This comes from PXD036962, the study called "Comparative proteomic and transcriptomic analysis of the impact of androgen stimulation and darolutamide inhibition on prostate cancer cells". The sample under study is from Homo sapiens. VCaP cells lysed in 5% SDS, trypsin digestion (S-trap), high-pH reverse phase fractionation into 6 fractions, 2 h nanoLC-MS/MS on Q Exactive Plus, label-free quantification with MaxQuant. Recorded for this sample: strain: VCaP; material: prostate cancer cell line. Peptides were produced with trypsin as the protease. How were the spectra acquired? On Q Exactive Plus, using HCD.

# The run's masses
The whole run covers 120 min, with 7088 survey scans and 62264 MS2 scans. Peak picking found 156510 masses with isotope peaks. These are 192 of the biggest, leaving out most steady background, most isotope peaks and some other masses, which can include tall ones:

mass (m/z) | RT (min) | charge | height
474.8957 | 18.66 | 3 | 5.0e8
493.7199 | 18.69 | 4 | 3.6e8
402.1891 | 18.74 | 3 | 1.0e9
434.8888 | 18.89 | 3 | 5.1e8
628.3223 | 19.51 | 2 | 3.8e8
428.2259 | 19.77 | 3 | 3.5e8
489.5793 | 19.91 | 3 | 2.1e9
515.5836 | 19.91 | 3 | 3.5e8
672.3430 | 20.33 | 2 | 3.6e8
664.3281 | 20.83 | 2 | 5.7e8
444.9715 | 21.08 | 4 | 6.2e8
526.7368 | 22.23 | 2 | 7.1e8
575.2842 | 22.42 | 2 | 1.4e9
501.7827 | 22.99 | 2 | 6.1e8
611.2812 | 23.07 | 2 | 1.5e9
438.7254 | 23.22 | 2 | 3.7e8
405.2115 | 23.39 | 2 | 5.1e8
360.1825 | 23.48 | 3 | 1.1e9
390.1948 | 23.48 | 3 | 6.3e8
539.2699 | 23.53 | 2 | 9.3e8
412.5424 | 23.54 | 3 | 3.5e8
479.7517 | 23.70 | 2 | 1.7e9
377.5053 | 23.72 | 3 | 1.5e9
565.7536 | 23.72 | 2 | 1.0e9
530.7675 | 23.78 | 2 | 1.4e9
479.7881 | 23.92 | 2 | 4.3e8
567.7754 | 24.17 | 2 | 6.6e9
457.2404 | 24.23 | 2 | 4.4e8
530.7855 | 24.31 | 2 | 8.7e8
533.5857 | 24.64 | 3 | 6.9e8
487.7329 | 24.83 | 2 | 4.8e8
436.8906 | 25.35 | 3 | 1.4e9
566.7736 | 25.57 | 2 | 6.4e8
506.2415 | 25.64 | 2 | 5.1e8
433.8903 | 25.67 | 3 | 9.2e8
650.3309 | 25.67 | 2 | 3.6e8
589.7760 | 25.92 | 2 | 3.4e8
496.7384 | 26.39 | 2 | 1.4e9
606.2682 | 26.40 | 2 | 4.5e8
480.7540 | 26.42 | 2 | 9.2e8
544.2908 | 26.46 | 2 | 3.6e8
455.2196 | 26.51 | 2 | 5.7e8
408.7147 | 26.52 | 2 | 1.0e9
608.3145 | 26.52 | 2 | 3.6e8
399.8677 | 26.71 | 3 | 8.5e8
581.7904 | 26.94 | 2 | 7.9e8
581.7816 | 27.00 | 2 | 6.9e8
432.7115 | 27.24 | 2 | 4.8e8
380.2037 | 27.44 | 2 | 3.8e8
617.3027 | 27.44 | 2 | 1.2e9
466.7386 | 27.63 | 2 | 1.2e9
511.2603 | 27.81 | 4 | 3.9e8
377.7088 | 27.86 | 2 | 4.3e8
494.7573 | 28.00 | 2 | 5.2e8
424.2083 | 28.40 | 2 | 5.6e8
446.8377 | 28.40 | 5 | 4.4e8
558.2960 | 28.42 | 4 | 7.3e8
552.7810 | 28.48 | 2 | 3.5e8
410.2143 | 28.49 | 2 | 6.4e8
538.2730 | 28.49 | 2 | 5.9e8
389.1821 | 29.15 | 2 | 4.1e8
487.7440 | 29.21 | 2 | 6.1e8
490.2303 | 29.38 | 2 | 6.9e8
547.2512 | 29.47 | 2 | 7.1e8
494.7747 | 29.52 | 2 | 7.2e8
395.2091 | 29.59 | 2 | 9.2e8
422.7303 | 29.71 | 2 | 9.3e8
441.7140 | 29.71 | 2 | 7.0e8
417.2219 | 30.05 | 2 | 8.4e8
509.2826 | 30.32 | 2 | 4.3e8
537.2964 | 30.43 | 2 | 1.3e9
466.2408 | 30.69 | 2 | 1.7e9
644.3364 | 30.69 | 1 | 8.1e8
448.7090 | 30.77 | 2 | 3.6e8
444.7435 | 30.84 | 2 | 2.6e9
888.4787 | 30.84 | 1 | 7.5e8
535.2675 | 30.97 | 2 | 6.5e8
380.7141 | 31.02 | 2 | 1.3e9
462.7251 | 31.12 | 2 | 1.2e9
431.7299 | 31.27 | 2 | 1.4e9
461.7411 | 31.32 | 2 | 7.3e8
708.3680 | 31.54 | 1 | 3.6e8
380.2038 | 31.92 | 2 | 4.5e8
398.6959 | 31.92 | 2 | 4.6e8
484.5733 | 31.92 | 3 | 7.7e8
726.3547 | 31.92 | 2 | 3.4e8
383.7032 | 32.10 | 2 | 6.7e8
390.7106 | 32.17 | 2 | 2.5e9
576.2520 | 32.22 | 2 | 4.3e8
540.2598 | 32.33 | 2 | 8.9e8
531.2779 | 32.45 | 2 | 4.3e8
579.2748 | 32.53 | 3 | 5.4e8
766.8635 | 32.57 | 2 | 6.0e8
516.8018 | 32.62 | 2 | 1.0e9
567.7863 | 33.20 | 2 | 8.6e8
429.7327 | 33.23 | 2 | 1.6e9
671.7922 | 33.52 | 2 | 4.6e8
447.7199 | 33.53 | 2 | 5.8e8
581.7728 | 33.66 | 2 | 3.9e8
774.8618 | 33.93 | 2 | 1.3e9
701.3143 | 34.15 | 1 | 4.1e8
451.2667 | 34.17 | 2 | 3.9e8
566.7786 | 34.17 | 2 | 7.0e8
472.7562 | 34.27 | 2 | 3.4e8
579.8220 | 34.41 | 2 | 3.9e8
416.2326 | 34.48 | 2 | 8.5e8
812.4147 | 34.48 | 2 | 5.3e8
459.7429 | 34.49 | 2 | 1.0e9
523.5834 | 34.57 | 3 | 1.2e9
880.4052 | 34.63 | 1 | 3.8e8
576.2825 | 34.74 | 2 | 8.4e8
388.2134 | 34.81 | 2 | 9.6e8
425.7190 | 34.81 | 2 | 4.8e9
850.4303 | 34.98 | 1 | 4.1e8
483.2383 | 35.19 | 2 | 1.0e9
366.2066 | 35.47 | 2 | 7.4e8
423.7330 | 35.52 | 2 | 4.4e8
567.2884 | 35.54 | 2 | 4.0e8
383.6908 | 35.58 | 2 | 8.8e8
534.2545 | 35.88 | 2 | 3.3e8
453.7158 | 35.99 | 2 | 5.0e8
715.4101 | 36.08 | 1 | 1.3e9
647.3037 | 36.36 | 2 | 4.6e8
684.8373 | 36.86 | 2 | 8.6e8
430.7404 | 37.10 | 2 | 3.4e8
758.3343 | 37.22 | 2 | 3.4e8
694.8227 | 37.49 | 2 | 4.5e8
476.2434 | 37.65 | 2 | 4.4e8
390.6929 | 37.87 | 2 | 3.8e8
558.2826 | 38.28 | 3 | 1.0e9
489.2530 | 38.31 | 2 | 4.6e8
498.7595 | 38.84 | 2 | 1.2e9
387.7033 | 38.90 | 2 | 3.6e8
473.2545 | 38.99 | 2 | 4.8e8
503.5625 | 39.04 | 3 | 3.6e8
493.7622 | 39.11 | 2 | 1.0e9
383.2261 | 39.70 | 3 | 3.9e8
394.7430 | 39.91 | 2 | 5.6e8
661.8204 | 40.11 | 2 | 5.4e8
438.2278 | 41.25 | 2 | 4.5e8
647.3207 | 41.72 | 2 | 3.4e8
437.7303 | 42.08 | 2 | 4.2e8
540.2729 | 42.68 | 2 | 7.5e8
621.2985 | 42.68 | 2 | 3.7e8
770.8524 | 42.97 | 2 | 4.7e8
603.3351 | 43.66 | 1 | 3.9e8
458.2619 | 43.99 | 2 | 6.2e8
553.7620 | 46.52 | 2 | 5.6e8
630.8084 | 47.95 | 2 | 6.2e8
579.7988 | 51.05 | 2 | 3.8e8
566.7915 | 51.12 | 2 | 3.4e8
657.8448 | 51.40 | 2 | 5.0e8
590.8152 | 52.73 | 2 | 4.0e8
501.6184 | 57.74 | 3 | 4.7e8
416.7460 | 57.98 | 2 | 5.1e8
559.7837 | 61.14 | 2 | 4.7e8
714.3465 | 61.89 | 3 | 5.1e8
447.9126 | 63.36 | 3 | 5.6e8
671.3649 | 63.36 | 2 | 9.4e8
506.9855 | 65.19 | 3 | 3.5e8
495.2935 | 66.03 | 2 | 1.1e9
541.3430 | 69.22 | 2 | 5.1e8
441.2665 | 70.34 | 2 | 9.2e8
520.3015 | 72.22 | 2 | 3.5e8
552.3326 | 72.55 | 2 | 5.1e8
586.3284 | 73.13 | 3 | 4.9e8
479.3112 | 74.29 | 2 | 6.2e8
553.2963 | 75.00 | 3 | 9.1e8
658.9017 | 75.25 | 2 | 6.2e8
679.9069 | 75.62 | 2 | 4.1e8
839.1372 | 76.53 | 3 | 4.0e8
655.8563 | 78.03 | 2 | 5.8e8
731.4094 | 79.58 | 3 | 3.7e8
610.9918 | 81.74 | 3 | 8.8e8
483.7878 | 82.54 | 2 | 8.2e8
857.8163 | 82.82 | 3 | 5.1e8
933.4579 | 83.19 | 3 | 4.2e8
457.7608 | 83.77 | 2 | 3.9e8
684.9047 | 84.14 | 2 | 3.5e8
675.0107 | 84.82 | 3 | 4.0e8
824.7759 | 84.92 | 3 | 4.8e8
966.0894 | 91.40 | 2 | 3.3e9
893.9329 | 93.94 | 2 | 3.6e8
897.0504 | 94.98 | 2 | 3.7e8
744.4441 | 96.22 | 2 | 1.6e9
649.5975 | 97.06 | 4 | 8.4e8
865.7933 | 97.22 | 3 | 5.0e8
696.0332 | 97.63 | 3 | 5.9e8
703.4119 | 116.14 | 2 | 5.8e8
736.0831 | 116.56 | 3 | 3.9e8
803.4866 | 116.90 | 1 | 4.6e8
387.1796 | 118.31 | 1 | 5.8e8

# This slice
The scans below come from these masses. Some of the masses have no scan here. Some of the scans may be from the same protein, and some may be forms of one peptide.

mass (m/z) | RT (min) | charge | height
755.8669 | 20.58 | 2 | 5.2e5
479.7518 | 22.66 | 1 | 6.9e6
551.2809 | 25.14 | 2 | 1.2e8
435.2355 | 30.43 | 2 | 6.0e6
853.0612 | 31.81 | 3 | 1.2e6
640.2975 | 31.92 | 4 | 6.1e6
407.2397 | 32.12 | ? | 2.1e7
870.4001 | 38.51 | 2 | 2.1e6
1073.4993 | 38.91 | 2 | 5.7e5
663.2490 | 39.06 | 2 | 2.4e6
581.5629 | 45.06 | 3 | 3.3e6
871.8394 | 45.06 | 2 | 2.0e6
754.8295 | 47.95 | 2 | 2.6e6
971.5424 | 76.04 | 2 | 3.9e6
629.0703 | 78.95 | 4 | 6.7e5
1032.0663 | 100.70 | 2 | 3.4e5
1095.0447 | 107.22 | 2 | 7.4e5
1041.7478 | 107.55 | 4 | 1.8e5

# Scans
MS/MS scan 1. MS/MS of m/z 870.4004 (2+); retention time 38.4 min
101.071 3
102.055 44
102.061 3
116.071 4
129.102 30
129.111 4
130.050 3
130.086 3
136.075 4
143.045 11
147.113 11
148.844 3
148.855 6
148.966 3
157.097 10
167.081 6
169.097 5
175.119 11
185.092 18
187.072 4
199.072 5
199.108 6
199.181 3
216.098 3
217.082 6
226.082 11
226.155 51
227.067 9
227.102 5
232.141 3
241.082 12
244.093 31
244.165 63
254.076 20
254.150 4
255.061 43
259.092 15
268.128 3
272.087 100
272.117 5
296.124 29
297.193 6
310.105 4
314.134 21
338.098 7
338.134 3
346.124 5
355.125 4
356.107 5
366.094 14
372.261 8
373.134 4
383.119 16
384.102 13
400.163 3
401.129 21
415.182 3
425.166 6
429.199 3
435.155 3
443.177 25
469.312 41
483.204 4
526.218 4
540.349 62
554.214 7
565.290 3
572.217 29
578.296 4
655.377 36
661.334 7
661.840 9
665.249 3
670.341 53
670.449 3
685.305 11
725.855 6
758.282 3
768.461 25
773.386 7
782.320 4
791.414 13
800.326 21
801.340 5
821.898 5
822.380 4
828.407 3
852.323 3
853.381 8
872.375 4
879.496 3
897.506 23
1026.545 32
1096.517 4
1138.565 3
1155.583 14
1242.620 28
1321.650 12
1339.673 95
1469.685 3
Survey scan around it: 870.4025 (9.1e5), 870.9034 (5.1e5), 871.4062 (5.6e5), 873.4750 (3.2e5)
What each peak is: {"147.113": "y1 +K", "244.165": "y2 +P", "372.261": "y3 +K", "469.312": "y4 +P", "540.349": "y5 +A", "655.377": "y6 +D", "768.461": "y7 +I", "897.506": "y8 +E", "1026.545": "y9 +E", "1155.583": "y10 +E", "578.296": "y10++", "1242.620": "y11 +S", "1339.673": "y12 +P", "670.341": "y12++", "143.045": "b1 +[Formyl]-N", "272.087": "b2 +E", "401.129": "b3 +E", "129.102": "y1-H2O", "130.086": "y1-NH3", "226.155": "y2-H2O", "879.496": "y8-H2O", "1138.565": "y10-NH3", "661.334": "y12-H2O++", "725.855": "y13-H2O++", "254.076": "b2-H2O", "255.061": "b2-NH3", "383.119": "b3-H2O", "384.102": "b3-NH3", "244.093": "a2", "373.134": "a3", "157.097": "int(PS-CO)", "167.081": "int(PS-H2O)", "169.097": "int(AP)", "185.092": "int(PS)", "187.072": "int(DA)", "199.072": "int(SE-H2O)", "199.108": "int(EP-CO)", "217.082": "int(SE)", "227.102": "int(EP)", "241.082": "int(EE-H2O)", "259.092": "int(EE)", "296.124": "int(EPS-H2O)", "297.193": "int(APK)", "314.134": "int(EPS)", "346.124": "int(SEE)", "429.199": "int(EIDA)", "443.177": "int(EEPS)", "572.217": "int(PSEEE)", "685.305": "int(PSEEEI)", "102.055": "Imm-E", "661.840": "y12-H2O++ isotope"}
Interpretation: [Formyl]-NEEPSEEEIDAPKPK, 55%
Protein: Nucleolar RNA helicase 2 (DDX21, Q9NR30), if the peptide is right

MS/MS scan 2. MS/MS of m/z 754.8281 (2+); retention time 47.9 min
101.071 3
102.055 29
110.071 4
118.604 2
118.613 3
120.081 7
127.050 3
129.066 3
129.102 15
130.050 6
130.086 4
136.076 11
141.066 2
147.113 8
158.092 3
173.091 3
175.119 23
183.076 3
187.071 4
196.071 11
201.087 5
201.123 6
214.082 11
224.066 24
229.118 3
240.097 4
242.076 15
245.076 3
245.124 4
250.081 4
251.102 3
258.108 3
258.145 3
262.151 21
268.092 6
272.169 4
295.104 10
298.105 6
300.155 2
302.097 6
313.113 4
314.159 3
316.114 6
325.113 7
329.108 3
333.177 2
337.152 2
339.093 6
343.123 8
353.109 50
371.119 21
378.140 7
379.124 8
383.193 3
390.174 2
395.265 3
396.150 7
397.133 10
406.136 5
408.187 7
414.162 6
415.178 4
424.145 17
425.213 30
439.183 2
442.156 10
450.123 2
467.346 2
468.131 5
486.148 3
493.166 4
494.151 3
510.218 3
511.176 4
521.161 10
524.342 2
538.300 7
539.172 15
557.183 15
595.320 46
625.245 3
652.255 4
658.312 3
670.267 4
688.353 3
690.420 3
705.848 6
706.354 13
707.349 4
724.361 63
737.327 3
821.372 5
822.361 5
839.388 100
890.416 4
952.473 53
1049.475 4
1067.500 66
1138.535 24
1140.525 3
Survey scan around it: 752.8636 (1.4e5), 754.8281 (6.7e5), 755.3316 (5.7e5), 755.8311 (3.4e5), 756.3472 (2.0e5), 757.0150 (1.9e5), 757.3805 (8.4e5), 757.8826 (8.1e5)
What each peak is: {"175.119": "y1 +R", "262.151": "y2 +S", "425.213": "y3 +Y", "538.300": "y4 +L", "595.320": "y5 +G", "724.361": "y6 +E", "839.388": "y7 +D", "952.473": "y8 +I", "1067.500": "y9 +D", "1138.535": "y10 +A", "242.076": "b3 +N[Ammonia-loss]GS", "371.119": "b4 +E", "442.156": "b5 +A", "557.183": "b6 +D", "670.267": "b7 +I", "158.092": "y1-NH3", "245.124": "y2-NH3", "408.187": "y3-NH3", "706.354": "y6-H2O", "821.372": "y7-H2O", "822.361": "y7-NH3", "224.066": "b3-H2O", "353.109": "b4-H2O", "424.145": "b5-H2O", "539.172": "b6-H2O", "652.255": "b7-H2O", "127.050": "a2", "214.082": "a3", "343.123": "a4", "414.162": "a5", "173.091": "int(EA-CO)", "183.076": "int(EA-H2O)", "187.071": "int(AD)", "201.087": "int(EA)", "201.123": "int(DI-CO)", "229.118": "int(DI)", "245.076": "int(DE)", "251.102": "int(YS)", "298.105": "int(EAD-H2O)", "300.155": "int(ADI)", "302.097": "int(DEG)", "316.114": "int(EAD)", "415.178": "int(ADID)", "102.055": "Imm-E", "136.076": "Imm-Y"}
Interpretation: N[Ammonia-loss]GSEADIDEGLYSR, 70%
Protein: Ubiquitin-like modifier-activating enzyme 1 (UBA1, P22314), if the peptide is right

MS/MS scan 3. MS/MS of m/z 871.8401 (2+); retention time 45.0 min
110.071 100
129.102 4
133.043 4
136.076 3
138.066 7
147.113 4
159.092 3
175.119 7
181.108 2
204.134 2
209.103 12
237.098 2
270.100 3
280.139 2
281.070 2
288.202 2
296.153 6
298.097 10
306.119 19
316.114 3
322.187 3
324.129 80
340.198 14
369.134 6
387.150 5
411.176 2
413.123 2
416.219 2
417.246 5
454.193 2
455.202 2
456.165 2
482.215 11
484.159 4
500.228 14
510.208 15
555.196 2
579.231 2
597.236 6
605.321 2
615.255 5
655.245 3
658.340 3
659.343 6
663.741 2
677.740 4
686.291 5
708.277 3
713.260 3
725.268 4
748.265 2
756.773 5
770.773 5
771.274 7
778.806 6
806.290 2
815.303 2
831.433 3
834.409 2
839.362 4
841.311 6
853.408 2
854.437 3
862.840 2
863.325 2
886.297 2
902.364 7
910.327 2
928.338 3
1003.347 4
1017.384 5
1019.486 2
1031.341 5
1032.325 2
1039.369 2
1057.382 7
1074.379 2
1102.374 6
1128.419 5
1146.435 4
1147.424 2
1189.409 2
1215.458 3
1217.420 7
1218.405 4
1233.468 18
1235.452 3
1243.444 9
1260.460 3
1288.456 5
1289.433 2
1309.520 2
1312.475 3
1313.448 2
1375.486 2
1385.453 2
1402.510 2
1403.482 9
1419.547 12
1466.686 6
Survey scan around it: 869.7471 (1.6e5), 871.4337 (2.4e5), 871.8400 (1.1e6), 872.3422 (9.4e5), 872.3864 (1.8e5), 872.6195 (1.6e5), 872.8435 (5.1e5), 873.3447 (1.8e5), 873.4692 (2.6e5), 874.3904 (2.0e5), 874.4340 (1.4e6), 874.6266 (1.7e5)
What each peak is: {"340.198": "y3 +HAL", "500.228": "y4 +C[Carbamidomethyl]", "615.255": "y5 +D", "686.291": "y6 +A", "902.364": "y8 +SE", "1017.384": "y9 +D", "1146.435": "y10 +E", "1233.468": "y11 +S", "1419.547": "y12 +W", "778.806": "y13++ +H", "324.129": "b3 +DAH", "510.208": "b4 +W", "597.236": "b5 +S", "841.311": "b7 +ED", "928.338": "b8 +S", "1057.382": "b9 +E", "1128.419": "b10 +A", "1243.444": "b11 +D", "1403.482": "b12 +C[Carbamidomethyl]", "770.773": "b13++ +H", "806.290": "b14++ +A", "322.187": "y3-H2O", "482.215": "y4-H2O", "1215.458": "y11-H2O", "306.119": "b3-H2O", "579.231": "b5-H2O", "708.277": "b6-H2O", "910.327": "b8-H2O", "1039.369": "b9-H2O", "1385.453": "b12-H2O", "1375.486": "a12", "862.840": "precursor-H2O++", "863.325": "precursor-NH3++", "181.108": "int(AH-CO)", "209.103": "int(AH)", "270.100": "int(C[Carbamidomethyl]H-CO)", "298.097": "int(C[Carbamidomethyl]H)", "316.114": "int(EAD)", "369.134": "int(C[Carbamidomethyl]HA)", "411.176": "int(HWS)", "413.123": "int(DC[Carbamidomethyl]H)", "484.159": "int(ADC[Carbamidomethyl]H)", "110.071": "Imm-H", "133.043": "Imm-C(cam)", "159.092": "Imm-W", "771.274": "b13++ isotope"}
Interpretation: DAHWSEDSEADC[Carbamidomethyl]HAL, 99%
Protein: ADP-ribose pyrophosphatase, mitochondrial (NUDT9, Q9BW91)

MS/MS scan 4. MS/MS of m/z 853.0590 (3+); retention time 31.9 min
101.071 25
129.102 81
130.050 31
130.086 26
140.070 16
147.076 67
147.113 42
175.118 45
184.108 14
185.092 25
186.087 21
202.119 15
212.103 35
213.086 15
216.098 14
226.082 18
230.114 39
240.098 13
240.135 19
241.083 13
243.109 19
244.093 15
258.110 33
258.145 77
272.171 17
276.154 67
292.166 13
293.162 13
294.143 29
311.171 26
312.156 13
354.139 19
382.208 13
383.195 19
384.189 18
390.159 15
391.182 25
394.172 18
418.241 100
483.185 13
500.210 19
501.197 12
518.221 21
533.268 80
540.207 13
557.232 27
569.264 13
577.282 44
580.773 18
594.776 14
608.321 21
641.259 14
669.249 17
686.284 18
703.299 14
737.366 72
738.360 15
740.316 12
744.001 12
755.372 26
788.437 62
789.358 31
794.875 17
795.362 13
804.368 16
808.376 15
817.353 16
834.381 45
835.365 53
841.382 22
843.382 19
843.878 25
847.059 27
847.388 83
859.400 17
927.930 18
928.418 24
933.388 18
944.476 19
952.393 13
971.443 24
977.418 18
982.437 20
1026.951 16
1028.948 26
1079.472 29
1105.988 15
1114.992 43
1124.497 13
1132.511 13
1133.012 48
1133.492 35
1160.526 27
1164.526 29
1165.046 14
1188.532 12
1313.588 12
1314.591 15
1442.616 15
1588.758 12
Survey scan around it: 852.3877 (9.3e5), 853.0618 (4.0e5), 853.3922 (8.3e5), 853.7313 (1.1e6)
What each peak is: {"147.113": "y1 +K", "276.154": "y2 +E", "391.182": "y3 +D", "577.282": "y5 +SV", "789.358": "y7 +PD", "1188.532": "y10 +NRE", "594.776": "y10++", "1588.758": "y14", "794.875": "y14++", "859.400": "y15++ +E", "927.930": "y16++ +H", "971.443": "y17++ +S", "1028.948": "y18++ +D", "1079.472": "y19++ +T", "1114.992": "y20++ +A", "1164.526": "y21++ +V", "230.114": "b2 +QT", "129.102": "y1-H2O", "130.086": "y1-NH3", "258.145": "y2-H2O", "1105.988": "y20-H2O++", "212.103": "b2-H2O", "213.086": "b2-NH3", "311.171": "b3-H2O", "312.156": "b3-NH3", "382.208": "b4-H2O", "383.195": "b4-NH3", "952.393": "b9-NH3", "982.437": "b18-NH3++", "1132.511": "b21-H2O++", "1133.012": "b21-NH3++", "101.071": "a1", "202.119": "a2", "847.059": "precursor-H2O+++", "847.388": "precursor-NH3+++", "354.139": "int(SHE)"}
Interpretation: QTVATDSHEGLTENREPDSVDEK, 99%
Protein: DNA polymerase iota (POLI, Q9UNA4)

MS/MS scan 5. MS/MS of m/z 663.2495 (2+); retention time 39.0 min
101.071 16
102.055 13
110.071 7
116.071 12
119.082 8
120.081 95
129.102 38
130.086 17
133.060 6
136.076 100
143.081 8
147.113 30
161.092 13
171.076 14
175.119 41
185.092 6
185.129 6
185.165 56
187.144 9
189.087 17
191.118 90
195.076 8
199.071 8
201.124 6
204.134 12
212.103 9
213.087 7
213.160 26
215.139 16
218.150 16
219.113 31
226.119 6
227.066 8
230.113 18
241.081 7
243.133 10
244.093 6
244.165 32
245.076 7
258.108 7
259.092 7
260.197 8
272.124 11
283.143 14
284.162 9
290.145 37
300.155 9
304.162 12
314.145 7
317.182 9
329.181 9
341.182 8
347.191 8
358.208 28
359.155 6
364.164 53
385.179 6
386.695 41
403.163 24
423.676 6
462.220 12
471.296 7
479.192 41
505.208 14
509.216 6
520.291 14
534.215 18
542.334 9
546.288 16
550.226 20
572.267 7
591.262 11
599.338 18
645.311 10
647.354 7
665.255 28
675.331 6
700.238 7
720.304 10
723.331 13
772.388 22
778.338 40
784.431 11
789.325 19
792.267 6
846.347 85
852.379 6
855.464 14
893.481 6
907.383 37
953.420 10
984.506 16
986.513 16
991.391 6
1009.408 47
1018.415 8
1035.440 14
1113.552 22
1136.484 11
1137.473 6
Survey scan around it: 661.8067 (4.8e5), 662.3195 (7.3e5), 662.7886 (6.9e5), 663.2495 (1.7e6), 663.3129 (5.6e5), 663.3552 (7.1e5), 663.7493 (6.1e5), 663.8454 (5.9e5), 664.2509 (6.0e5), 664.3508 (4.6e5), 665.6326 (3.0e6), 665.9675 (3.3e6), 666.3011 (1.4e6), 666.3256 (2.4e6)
What each peak is: -
Interpretation: no peptide assigned
Several fragments fit a peptide of similar m/z: VLEEANQAINPK, 2+, precursor 663.36. Ions: y1 147.113, b2 213.160, y2 244.165, y3 358.208, y4 471.296, y5 542.334, y7 784.431, y8 855.464, y9 984.506, y10 1113.552

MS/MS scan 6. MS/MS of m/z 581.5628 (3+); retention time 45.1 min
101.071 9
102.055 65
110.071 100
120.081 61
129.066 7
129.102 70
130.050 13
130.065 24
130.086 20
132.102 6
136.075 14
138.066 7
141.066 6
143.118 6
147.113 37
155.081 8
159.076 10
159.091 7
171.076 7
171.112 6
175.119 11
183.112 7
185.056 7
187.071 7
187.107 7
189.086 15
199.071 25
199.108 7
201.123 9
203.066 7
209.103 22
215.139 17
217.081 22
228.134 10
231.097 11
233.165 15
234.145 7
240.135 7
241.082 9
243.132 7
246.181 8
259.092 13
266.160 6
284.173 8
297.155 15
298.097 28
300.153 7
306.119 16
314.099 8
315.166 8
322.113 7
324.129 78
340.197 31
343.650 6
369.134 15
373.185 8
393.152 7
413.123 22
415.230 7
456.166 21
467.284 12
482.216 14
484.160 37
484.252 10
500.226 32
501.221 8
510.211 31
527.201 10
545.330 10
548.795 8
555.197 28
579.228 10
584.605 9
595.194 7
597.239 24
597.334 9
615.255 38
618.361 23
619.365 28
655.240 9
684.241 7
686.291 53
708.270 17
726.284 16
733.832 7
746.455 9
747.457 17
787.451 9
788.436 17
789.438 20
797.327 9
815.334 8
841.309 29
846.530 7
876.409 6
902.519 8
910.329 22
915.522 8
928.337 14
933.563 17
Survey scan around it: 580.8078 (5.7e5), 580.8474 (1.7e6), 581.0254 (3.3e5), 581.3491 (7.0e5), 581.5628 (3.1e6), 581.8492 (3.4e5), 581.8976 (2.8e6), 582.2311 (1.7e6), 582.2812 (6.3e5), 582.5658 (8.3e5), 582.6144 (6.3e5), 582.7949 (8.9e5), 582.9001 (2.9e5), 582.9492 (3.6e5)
Same neutral mass as scan 3, at another charge and at about the same time. The peaks in common include scan 3's b4, b5, b7, b8, y3, y4, y5 and y6.
What each peak is: {"132.102": "y1 +L", "340.197": "y3 +HA", "500.226": "y4 +C[Carbamidomethyl]", "615.255": "y5 +D", "686.291": "y6 +A", "343.650": "y6++", "815.334": "y7 +E", "187.071": "b2 +DA", "324.129": "b3 +H", "510.211": "b4 +W", "597.239": "b5 +S", "726.284": "b6 +E", "841.309": "b7 +D", "928.337": "b8 +S", "482.216": "y4-H2O", "797.327": "y7-H2O", "306.119": "b3-H2O", "579.228": "b5-H2O", "708.270": "b6-H2O", "910.329": "b8-H2O", "159.076": "a2", "369.134": "int(C[Carbamidomethyl]HA)", "413.123": "int(DC[Carbamidomethyl]H)", "484.160": "int(ADC[Carbamidomethyl]H)", "102.055": "Imm-E", "110.071": "Imm-H", "159.091": "Imm-W"}
Interpretation: DAHWSEDSEADC[Carbamidomethyl]HAL, 99%
Protein: ADP-ribose pyrophosphatase, mitochondrial (NUDT9, Q9BW91)
Probably co-isolated: AGVSVKPFQVK, 2+, precursor 580.35. Ions: b2 129.066, y1 147.113, b3 228.134, y2 246.181, b4 315.166, y5 618.361, y6 746.455

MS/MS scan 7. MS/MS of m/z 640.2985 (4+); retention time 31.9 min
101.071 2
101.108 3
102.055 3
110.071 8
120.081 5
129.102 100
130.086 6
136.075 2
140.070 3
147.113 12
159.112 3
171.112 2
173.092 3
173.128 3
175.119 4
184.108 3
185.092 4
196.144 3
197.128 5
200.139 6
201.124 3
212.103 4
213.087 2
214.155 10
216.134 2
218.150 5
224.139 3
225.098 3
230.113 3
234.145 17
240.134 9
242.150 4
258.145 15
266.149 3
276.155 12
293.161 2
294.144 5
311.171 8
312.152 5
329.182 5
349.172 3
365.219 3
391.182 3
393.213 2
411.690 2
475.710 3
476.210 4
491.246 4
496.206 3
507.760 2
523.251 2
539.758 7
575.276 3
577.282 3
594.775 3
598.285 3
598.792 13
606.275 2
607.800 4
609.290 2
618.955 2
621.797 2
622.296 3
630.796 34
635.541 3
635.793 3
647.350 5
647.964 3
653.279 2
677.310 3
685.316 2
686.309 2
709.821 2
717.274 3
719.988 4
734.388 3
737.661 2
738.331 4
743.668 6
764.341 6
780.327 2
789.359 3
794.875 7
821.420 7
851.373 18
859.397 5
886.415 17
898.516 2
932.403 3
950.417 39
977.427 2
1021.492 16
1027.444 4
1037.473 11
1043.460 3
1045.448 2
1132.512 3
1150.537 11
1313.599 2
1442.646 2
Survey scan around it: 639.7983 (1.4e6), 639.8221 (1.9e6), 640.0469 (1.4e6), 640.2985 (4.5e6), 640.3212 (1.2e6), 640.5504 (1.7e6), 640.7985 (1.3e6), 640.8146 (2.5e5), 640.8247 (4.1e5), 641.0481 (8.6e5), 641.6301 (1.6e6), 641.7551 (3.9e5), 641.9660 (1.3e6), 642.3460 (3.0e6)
What each peak is: {"147.113": "y1 +K", "276.155": "y2 +E", "391.182": "y3 +D", "577.282": "y5 +SV", "789.359": "y7 +PD", "594.775": "y10++ +NRE", "709.821": "y12++ +TE", "794.875": "y14++ +GL", "859.397": "y15++ +E", "618.955": "y16+++ +H", "647.964": "y17+++ +S", "686.309": "y18+++ +D", "719.988": "y19+++ +T", "743.668": "y20+++ +A", "230.113": "b2 +QT", "329.182": "b3 +V", "685.316": "b13++", "129.102": "y1-H2O", "130.086": "y1-NH3", "258.145": "y2-H2O", "212.103": "b2-H2O", "213.087": "b2-NH3", "311.171": "b3-H2O", "312.152": "b3-NH3", "598.285": "b6-H2O", "411.690": "b8-H2O++", "476.210": "b9-H2O++", "1132.512": "b21-H2O++", "101.071": "a1", "635.541": "precursor-H2O++++", "635.793": "precursor-NH3++++", "101.108": "Imm-K", "102.055": "Imm-E", "110.071": "Imm-H"}
Interpretation: QTVATDSHEGLTENREPDSVDEK picked at isotope +1, 99%
Protein: DNA polymerase iota (POLI, Q9UNA4)

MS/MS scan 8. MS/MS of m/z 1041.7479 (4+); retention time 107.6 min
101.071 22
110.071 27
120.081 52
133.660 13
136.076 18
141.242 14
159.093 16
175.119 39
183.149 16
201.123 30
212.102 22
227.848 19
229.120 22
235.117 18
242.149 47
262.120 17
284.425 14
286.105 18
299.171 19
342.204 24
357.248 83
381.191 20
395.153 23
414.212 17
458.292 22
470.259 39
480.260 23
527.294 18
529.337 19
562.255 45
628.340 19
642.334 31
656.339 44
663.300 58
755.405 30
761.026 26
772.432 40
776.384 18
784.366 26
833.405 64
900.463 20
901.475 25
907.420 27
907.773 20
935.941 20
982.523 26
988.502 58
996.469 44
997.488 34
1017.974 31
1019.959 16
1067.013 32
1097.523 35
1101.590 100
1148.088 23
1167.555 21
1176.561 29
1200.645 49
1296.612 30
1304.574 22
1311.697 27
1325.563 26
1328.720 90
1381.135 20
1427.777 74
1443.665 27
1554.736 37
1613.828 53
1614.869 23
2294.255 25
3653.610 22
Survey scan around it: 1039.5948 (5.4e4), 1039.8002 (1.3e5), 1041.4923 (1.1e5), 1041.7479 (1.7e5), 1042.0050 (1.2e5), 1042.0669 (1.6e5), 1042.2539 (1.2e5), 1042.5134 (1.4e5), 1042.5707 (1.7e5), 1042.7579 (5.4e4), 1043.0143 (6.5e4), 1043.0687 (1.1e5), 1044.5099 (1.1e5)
What each peak is: {"175.119": "y1 +R", "562.255": "y5", "663.300": "y6 +T", "776.384": "y7 +L", "833.405": "y8 +G", "996.469": "y9 +Y", "1097.523": "y10 +T", "1296.612": "y12 +AQ", "1443.665": "y13 +F", "395.153": "b3 +C[Carbamidomethyl]PH", "935.941": "b16++", "1067.013": "b18++ +YV", "784.366": "b20+++ +M[Oxidation]A", "907.420": "b24+++", "1167.555": "b31+++", "299.171": "int(ANL)", "101.071": "Imm-Q", "110.071": "Imm-H", "120.081": "Imm-F", "136.076": "Imm-Y"}
Interpretation: C[Carbamidomethyl]PHPLTFDVNNPLHLDYVM[Oxidation]AAANLFAQTYGLTGSQDR picked at isotope +1, 45% or C[Carbamidomethyl]PHPLTFDVNNPLHLDYVM[Oxidation]AAAN[Deamidated]LFAQTYGLTGSQDR, 35%
Protein: Ubiquitin-like modifier-activating enzyme 1 (UBA1, P22314), if the peptide is right

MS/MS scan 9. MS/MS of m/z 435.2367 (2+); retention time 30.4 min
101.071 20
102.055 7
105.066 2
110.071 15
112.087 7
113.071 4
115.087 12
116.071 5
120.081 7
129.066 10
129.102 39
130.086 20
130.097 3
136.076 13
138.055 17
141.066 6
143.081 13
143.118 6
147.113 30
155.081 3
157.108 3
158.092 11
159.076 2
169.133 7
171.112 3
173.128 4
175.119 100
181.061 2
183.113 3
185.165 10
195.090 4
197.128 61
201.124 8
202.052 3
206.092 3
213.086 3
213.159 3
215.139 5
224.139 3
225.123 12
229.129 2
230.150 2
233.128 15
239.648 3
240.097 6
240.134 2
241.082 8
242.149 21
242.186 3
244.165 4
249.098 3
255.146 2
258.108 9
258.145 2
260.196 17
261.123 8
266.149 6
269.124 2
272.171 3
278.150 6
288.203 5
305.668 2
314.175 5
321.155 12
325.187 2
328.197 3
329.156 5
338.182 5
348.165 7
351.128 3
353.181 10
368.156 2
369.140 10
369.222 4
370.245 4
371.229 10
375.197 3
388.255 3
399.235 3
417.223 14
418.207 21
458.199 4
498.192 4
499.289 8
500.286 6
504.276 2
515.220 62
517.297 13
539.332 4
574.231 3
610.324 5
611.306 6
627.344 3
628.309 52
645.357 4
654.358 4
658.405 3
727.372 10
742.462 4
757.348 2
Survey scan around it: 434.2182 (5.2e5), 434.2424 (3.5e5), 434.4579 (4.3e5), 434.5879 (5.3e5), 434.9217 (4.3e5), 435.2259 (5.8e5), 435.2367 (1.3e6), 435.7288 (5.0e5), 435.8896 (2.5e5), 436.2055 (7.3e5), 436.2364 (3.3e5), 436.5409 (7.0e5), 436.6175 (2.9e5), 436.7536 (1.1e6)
What each peak is: {"147.113": "y1 +K", "260.196": "y2 +L", "388.255": "y3 +Q", "517.297": "y4 +E", "645.357": "y5 +Q", "225.123": "b2 +[Gln->pyro-Glu]-QI", "353.181": "b3 +Q", "129.102": "y1-H2O", "130.086": "y1-NH3", "242.186": "y2-H2O", "370.245": "y3-H2O", "371.229": "y3-NH3", "499.289": "y4-H2O", "627.344": "y5-H2O", "314.175": "y5-H2O++", "197.128": "a2", "325.187": "a3", "101.071": "Imm-Q", "102.055": "Imm-E"}
Interpretation: [Gln->pyro-Glu]-QIQEQLK, 90%
Protein: Pro-neuregulin-3, membrane-bound isoform (NRG3, P56975)

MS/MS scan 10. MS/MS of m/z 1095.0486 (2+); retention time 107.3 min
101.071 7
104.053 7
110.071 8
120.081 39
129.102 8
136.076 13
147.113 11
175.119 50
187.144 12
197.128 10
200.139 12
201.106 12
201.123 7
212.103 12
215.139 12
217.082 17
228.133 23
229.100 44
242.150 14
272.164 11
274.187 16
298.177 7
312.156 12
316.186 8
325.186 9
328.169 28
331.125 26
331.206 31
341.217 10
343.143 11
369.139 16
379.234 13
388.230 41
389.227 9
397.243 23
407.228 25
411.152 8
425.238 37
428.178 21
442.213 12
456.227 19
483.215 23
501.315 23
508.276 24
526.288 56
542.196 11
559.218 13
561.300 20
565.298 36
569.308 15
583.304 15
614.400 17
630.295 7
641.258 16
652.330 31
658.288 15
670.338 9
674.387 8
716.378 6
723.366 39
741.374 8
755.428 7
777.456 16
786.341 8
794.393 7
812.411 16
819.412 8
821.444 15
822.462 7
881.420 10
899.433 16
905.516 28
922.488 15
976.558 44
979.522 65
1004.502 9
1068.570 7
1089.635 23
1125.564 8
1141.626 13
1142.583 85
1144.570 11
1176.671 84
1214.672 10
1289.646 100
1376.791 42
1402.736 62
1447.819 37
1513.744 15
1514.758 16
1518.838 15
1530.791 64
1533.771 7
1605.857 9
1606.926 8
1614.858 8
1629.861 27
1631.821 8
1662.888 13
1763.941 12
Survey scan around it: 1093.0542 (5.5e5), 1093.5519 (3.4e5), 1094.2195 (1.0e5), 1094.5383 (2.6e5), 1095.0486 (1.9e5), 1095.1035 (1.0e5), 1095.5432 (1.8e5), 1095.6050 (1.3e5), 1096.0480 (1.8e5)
What each peak is: {"175.119": "y1 +R", "274.187": "y2 +V", "331.206": "y3 +G", "561.300": "y5 +TE", "674.387": "y6 +L", "821.444": "y7 +F", "922.488": "y8 +T", "979.522": "y9 +G", "1142.583": "y10 +Y", "1289.646": "y11 +F", "1402.736": "y12 +L", "1530.791": "y13 +Q", "1629.861": "y14 +V", "217.082": "b2 +SE", "331.125": "b3 +N", "428.178": "b4 +P", "559.218": "b5 +M", "658.288": "b6 +V", "786.341": "b7 +Q", "899.433": "b8 +L", "1125.564": "y10-NH3", "411.152": "b4-NH3", "542.196": "b5-NH3", "641.258": "b6-NH3", "881.420": "b8-H2O", "630.295": "a6", "328.169": "int(PMV)", "341.217": "int(VQL)", "343.143": "int(NPM)", "442.213": "int(NPMV)", "456.227": "int(PMVQ)", "569.308": "int(PMVQL)", "716.378": "int(PMVQLF)", "101.071": "Imm-Q", "104.053": "Imm-M", "120.081": "Imm-F", "136.076": "Imm-Y"}
Interpretation: SENPMVQLFYGTFLTEGVR picked at isotope +1, 99%
Protein: Ubiquitin carboxyl-terminal hydrolase 28 (USP28, Q96RU2)

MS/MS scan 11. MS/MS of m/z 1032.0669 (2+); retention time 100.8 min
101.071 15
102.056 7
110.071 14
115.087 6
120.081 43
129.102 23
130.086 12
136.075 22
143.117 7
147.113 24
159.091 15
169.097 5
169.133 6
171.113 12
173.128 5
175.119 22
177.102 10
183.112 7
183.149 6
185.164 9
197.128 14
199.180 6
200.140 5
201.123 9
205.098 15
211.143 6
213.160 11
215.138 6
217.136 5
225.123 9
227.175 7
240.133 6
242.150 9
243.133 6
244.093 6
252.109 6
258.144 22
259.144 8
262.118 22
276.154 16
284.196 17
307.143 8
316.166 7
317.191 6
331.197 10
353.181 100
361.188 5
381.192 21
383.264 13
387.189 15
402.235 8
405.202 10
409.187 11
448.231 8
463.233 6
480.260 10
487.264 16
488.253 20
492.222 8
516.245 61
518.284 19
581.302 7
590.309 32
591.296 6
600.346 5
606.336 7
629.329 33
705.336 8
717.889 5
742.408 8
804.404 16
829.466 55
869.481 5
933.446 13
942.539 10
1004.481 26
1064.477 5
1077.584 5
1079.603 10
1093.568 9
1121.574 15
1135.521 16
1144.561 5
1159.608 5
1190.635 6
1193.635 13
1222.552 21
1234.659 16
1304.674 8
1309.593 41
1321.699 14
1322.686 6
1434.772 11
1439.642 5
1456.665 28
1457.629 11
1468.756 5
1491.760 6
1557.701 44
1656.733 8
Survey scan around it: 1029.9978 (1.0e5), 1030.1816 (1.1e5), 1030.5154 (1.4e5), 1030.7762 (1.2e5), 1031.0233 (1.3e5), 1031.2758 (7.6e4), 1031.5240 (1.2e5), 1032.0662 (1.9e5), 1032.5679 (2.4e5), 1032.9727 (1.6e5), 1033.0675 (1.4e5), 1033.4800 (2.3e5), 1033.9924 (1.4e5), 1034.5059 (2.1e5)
What each peak is: {"147.113": "y1 +K", "276.154": "y2 +E", "405.202": "y3 +E", "518.284": "y4 +L", "829.466": "y7 +PTL", "942.539": "y8 +L", "1079.603": "y9 +H", "1193.635": "y10 +N", "1321.699": "y11 +Q", "1434.772": "y12 +L", "717.889": "y12++", "225.123": "b2 +[Gln->pyro-Glu]-QL", "353.181": "b3 +Q", "516.245": "b4 +Y", "629.329": "b5 +L", "742.408": "b6 +L", "1121.574": "b9 +QNH", "1234.659": "b10 +L", "129.102": "y1-H2O", "130.086": "y1-NH3", "258.144": "y2-H2O", "387.189": "y3-H2O", "1304.674": "y11-NH3", "197.128": "a2", "488.253": "a4", "101.071": "Imm-Q", "102.056": "Imm-E", "110.071": "Imm-H", "136.075": "Imm-Y"}
Interpretation: [Gln->pyro-Glu]-QLQYLLQNHLPTLLEEK, 99%
Protein: Kinesin-like protein KIF16B (KIF16B, Q96L93)

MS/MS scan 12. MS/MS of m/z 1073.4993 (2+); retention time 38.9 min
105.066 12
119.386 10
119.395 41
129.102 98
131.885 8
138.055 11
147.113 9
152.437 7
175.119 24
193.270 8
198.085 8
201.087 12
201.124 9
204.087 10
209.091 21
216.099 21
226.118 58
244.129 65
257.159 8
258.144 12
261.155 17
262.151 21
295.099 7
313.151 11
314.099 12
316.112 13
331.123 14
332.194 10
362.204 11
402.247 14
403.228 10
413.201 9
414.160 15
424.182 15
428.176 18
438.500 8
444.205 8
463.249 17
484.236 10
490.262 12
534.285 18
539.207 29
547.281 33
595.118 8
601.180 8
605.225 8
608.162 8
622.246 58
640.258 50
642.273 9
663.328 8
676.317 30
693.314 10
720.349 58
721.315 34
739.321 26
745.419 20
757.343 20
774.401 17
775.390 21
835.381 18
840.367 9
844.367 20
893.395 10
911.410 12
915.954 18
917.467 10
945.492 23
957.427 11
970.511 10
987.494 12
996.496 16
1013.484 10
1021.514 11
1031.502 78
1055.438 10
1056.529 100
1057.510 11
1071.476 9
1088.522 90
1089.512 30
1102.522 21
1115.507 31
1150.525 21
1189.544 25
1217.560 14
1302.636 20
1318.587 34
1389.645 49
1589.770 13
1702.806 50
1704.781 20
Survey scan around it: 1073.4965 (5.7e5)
What each peak is: {"147.113": "y1 +K", "261.155": "y2 +N", "332.194": "y3 +A", "403.228": "y4 +A", "490.262": "y5 +S", "547.281": "y6 +G", "676.317": "y7 +E", "775.390": "y8 +V", "1088.522": "y11 +PSE", "1217.560": "y12 +E", "1318.587": "y13 +T", "1389.645": "y14 +A", "1589.770": "y16 +TV", "1704.781": "y17 +D", "757.343": "b7", "129.102": "y1-H2O", "244.129": "y2-NH3", "1071.476": "y11-NH3", "209.091": "b2-H2O", "424.182": "b4-H2O", "539.207": "b5-H2O", "640.258": "b6-H2O", "739.321": "b7-H2O", "911.410": "b9-H2O", "198.085": "int(GSA-H2O)", "216.099": "int(GSA)", "313.151": "int(PSQ)", "331.123": "int(SQD)", "413.201": "int(PSEV)", "428.176": "int(PSQD)", "444.205": "int(QDTV)"}
Interpretation: EPSQDTVATEPSEVEGSAANK, 99%
Protein: Ubiquitin carboxyl-terminal hydrolase 28 (USP28, Q96RU2)

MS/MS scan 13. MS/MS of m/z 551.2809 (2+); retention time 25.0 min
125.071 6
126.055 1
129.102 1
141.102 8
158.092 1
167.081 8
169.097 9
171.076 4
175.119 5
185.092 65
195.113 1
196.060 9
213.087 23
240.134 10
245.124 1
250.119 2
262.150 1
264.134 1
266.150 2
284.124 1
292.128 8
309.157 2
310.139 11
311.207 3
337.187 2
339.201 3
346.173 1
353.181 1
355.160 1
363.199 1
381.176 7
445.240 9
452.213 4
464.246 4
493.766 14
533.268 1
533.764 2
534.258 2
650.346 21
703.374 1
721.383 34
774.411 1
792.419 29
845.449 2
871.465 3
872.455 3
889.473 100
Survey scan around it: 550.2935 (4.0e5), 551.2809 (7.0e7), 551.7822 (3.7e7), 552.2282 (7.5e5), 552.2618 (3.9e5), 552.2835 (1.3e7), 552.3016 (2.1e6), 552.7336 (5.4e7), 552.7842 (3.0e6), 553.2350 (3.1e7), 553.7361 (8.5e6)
What each peak is: {"310.139": "y2 +M[Dioxidation]K", "381.176": "y3 +A", "363.199": "b3 +SFK", "464.246": "b4 +T", "721.383": "b6 +EK", "792.419": "b7 +A", "129.102": "y1-H2O", "292.128": "y2-H2O", "346.173": "b3-NH3", "703.374": "b6-H2O", "774.411": "b7-H2O"}
Interpretation: SFKTEKAM[Dioxidation]K, 55% or DPQLEGSLSR, 10%
Different peptides fit this precursor.
Protein: DnaJ homolog subfamily C member 21 (DNAJC21, Q5F1R6), if the peptide is right

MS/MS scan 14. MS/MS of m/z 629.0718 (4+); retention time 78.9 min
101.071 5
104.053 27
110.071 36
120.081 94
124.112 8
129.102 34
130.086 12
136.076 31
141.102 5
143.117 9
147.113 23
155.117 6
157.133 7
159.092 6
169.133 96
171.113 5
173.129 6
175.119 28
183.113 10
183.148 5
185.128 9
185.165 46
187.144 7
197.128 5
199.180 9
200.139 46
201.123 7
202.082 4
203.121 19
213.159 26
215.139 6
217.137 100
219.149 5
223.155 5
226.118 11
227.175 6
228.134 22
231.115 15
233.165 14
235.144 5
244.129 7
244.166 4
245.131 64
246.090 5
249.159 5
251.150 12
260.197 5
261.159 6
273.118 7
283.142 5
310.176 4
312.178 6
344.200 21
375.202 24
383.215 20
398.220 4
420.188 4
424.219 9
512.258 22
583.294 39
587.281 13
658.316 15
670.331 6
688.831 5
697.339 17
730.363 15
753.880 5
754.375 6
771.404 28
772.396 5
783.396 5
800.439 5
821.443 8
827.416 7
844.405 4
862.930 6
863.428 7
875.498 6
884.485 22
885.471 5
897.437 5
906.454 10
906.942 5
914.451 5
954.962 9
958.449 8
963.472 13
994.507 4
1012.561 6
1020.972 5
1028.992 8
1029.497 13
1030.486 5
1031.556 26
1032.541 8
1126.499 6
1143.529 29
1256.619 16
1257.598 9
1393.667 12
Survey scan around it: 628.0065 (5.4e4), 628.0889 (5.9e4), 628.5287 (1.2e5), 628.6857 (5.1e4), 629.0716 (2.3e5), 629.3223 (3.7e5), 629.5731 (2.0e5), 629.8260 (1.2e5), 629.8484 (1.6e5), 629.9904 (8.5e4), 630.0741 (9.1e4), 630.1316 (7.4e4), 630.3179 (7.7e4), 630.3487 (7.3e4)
What each peak is: {"175.119": "y1 +R", "312.178": "y2 +H", "383.215": "y3 +A", "512.258": "y4 +E", "583.294": "y5 +A", "730.363": "y6 +F", "244.129": "y6+++", "844.405": "y7 +N", "958.449": "y8 +N", "1143.529": "y10 +GQ", "1256.619": "y11 +L", "1393.667": "y12 +H", "697.339": "y12++", "753.880": "y13++ +L", "827.416": "y14++ +F", "862.930": "y15++ +A", "906.454": "y16++ +S", "963.472": "y17++ +N", "1028.992": "y18++ +M", "245.131": "b2 +IM", "344.200": "b3 +V", "283.142": "y5-H2O++", "1126.499": "y10-NH3", "688.831": "y12-NH3++", "897.437": "y16-H2O++", "954.962": "y17-NH3++", "217.137": "a2", "143.117": "int(LG-CO)", "171.113": "int(LG)", "185.165": "int(VL-CO)", "202.082": "int(NS)", "203.121": "int(MV-CO)", "213.159": "int(VL)", "223.155": "int(LH-CO)", "231.115": "int(MV)", "233.165": "int(FL-CO)", "246.090": "int(MN)", "251.150": "int(LH)", "261.159": "int(FL)", "273.118": "int(NSA)", "398.220": "int(FLH)", "420.188": "int(NSAF)", "101.071": "Imm-Q", "104.053": "Imm-M", "110.071": "Imm-H", "120.081": "Imm-F", "863.428": "y15++ isotope", "1029.497": "y18++ isotope"}
Interpretation: IMVLMNSAFLHLGQNNFAEAHR, 99%
Protein: Trafficking protein particle complex subunit 12 (TRAPPC12, Q8WVT3)
Probably co-isolated: NLFILAYNYK, 2+, precursor 629.85. Ions: y1 147.113, b2 228.134, y2 310.176, b3 375.202, y3 424.219, y4 587.281, y5 658.316, y6 771.404, y7 884.485, y8 1031.556

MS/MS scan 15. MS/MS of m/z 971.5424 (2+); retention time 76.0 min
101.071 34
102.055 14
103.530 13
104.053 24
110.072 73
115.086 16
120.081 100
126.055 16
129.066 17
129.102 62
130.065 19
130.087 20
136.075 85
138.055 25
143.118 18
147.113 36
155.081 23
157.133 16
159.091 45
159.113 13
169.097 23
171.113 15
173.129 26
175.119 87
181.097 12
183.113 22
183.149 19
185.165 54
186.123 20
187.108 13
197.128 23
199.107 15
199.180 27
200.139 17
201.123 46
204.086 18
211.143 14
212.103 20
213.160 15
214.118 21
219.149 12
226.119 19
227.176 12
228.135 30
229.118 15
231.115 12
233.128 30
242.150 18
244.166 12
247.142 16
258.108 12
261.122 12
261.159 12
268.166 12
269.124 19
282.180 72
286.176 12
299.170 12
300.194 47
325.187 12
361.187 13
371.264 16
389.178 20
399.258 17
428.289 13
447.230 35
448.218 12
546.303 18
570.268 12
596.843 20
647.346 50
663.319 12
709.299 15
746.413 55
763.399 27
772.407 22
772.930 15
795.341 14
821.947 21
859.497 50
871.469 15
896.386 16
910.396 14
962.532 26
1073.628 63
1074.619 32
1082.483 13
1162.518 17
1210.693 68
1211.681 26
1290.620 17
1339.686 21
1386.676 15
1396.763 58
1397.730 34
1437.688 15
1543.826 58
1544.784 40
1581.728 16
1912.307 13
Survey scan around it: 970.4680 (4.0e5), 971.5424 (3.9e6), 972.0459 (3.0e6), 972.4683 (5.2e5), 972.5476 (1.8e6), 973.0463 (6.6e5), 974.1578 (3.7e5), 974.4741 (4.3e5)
What each peak is: {"175.119": "y1 +R", "447.230": "y4 +SGQ", "546.303": "y5 +V", "647.346": "y6 +T", "746.413": "y7 +V", "859.497": "y8 +L", "1073.628": "y10 +TL", "1210.693": "y11 +H", "1543.826": "y14 +FGE", "772.407": "y14++", "821.947": "y15++ +V", "871.469": "y16++ +V", "201.123": "b2 +LS", "300.194": "b3 +V", "399.258": "b4 +V", "1396.763": "b13", "596.843": "y11-H2O++", "763.399": "y14-H2O++", "183.113": "b2-H2O", "282.180": "b3-H2O", "173.129": "a2", "371.264": "a4", "962.532": "precursor-H2O++", "159.113": "int(SV-CO)", "169.097": "int(SV-H2O)", "185.165": "int(LV-CO)", "187.108": "int(SV)", "199.180": "int(LL-CO)", "213.160": "int(LV)", "219.149": "int(VF-CO)", "227.176": "int(LL)", "247.142": "int(VF)", "268.166": "int(SVV-H2O)", "286.176": "int(SVV)", "101.071": "Imm-Q", "102.055": "Imm-E", "110.072": "Imm-H", "120.081": "Imm-F"}
Interpretation: LSVVFGEHTLLVTVSGQR, 99%
Protein: Ragulator complex protein LAMTOR4 (LAMTOR4, Q0VGL1)

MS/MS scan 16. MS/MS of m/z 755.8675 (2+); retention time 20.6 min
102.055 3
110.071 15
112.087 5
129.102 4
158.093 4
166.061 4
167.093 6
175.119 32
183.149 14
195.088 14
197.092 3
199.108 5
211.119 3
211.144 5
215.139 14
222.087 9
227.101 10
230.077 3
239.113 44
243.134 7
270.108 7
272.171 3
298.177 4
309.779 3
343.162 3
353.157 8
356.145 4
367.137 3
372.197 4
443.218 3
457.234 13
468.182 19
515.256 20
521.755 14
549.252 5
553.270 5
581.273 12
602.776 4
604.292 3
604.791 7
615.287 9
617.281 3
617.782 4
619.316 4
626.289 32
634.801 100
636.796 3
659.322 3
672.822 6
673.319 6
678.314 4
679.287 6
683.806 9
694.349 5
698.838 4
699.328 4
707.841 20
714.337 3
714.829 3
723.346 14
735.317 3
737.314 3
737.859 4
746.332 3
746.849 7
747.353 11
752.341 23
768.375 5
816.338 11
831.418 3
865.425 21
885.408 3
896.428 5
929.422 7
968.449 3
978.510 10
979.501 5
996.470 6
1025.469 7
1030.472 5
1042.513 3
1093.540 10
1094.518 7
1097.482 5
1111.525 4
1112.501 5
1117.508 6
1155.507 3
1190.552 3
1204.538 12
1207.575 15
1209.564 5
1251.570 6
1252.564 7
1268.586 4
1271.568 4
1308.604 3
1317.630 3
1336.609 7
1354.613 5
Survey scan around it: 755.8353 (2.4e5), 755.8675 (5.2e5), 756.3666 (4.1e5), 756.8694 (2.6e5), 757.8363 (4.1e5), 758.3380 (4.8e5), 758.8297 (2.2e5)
What each peak is: {"175.119": "y1 +R", "515.256": "y4 +PNE", "457.234": "y7++ +QNR", "1042.513": "y8 +E", "521.755": "y8++", "1268.586": "y10 +PE", "634.801": "y10++", "699.328": "y11++ +E", "243.134": "b2 +LE", "996.470": "b8", "1093.540": "b9 +P", "1207.575": "b10 +N", "604.292": "b10++", "1336.609": "b11 +E", "158.093": "y1-NH3", "768.375": "y6-NH3", "896.428": "y7-NH3", "1025.469": "y8-NH3", "1251.570": "y10-NH3", "626.289": "y10-NH3++", "1190.552": "b10-NH3", "215.139": "a2", "746.849": "precursor-H2O++", "747.353": "precursor-NH3++", "356.145": "int(EPE)", "102.055": "Imm-E", "112.087": "Imm-R-NH3", "1252.564": "y10-NH3 isotope"}
Interpretation: LEPEEQNRPNER, 99%
Protein: Histone-lysine N-methyltransferase NSD3 (NSD3, Q9BZ95)

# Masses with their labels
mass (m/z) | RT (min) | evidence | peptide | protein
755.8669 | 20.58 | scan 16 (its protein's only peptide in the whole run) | LEPEEQNRPNER | NSD3 (rests on one peptide)
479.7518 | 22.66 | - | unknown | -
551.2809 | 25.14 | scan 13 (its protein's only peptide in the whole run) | SFKTEKAM[Dioxidation]K (uncertain) | DNAJC21, if the peptide is right (rests on one peptide)
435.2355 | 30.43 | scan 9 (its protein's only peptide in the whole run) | [Gln->pyro-Glu]-QIQEQLK | NRG3 (rests on one peptide)
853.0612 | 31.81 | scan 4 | QTVATDSHEGLTENREPDSVDEK | POLI
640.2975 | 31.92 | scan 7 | QTVATDSHEGLTENREPDSVDEK picked at isotope +1 | POLI
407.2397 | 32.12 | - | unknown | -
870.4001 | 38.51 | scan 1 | [Formyl]-NEEPSEEEIDAPKPK (uncertain) | DDX21, if the peptide is right
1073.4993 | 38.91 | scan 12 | EPSQDTVATEPSEVEGSAANK | USP28
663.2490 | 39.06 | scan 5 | unknown | -
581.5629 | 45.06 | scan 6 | DAHWSEDSEADC[Carbamidomethyl]HAL | NUDT9
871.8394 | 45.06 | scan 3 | DAHWSEDSEADC[Carbamidomethyl]HAL | NUDT9
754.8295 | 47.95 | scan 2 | N[Ammonia-loss]GSEADIDEGLYSR (uncertain) | UBA1, if the peptide is right
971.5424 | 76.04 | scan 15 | LSVVFGEHTLLVTVSGQR | LAMTOR4
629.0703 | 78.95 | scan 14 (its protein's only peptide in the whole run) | IMVLMNSAFLHLGQNNFAEAHR | TRAPPC12 (rests on one peptide)
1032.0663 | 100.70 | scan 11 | [Gln->pyro-Glu]-QLQYLLQNHLPTLLEEK | KIF16B
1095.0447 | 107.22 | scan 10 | SENPMVQLFYGTFLTEGVR picked at isotope +1 | USP28
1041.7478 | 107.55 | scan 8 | C[Carbamidomethyl]PHPLTFDVNNPLHLDYVM[Oxidation]AAANLFAQTYGLTGSQDR picked at isotope +1 (only a guess) | UBA1, if the peptide is right

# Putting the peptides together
- Scans 10 and 12: 2 peptides of Ubiquitin carboxyl-terminal hydrolase 28 (USP28, Q96RU2). These scans cover residues 65-85 and 284-302 of its 1077 residues.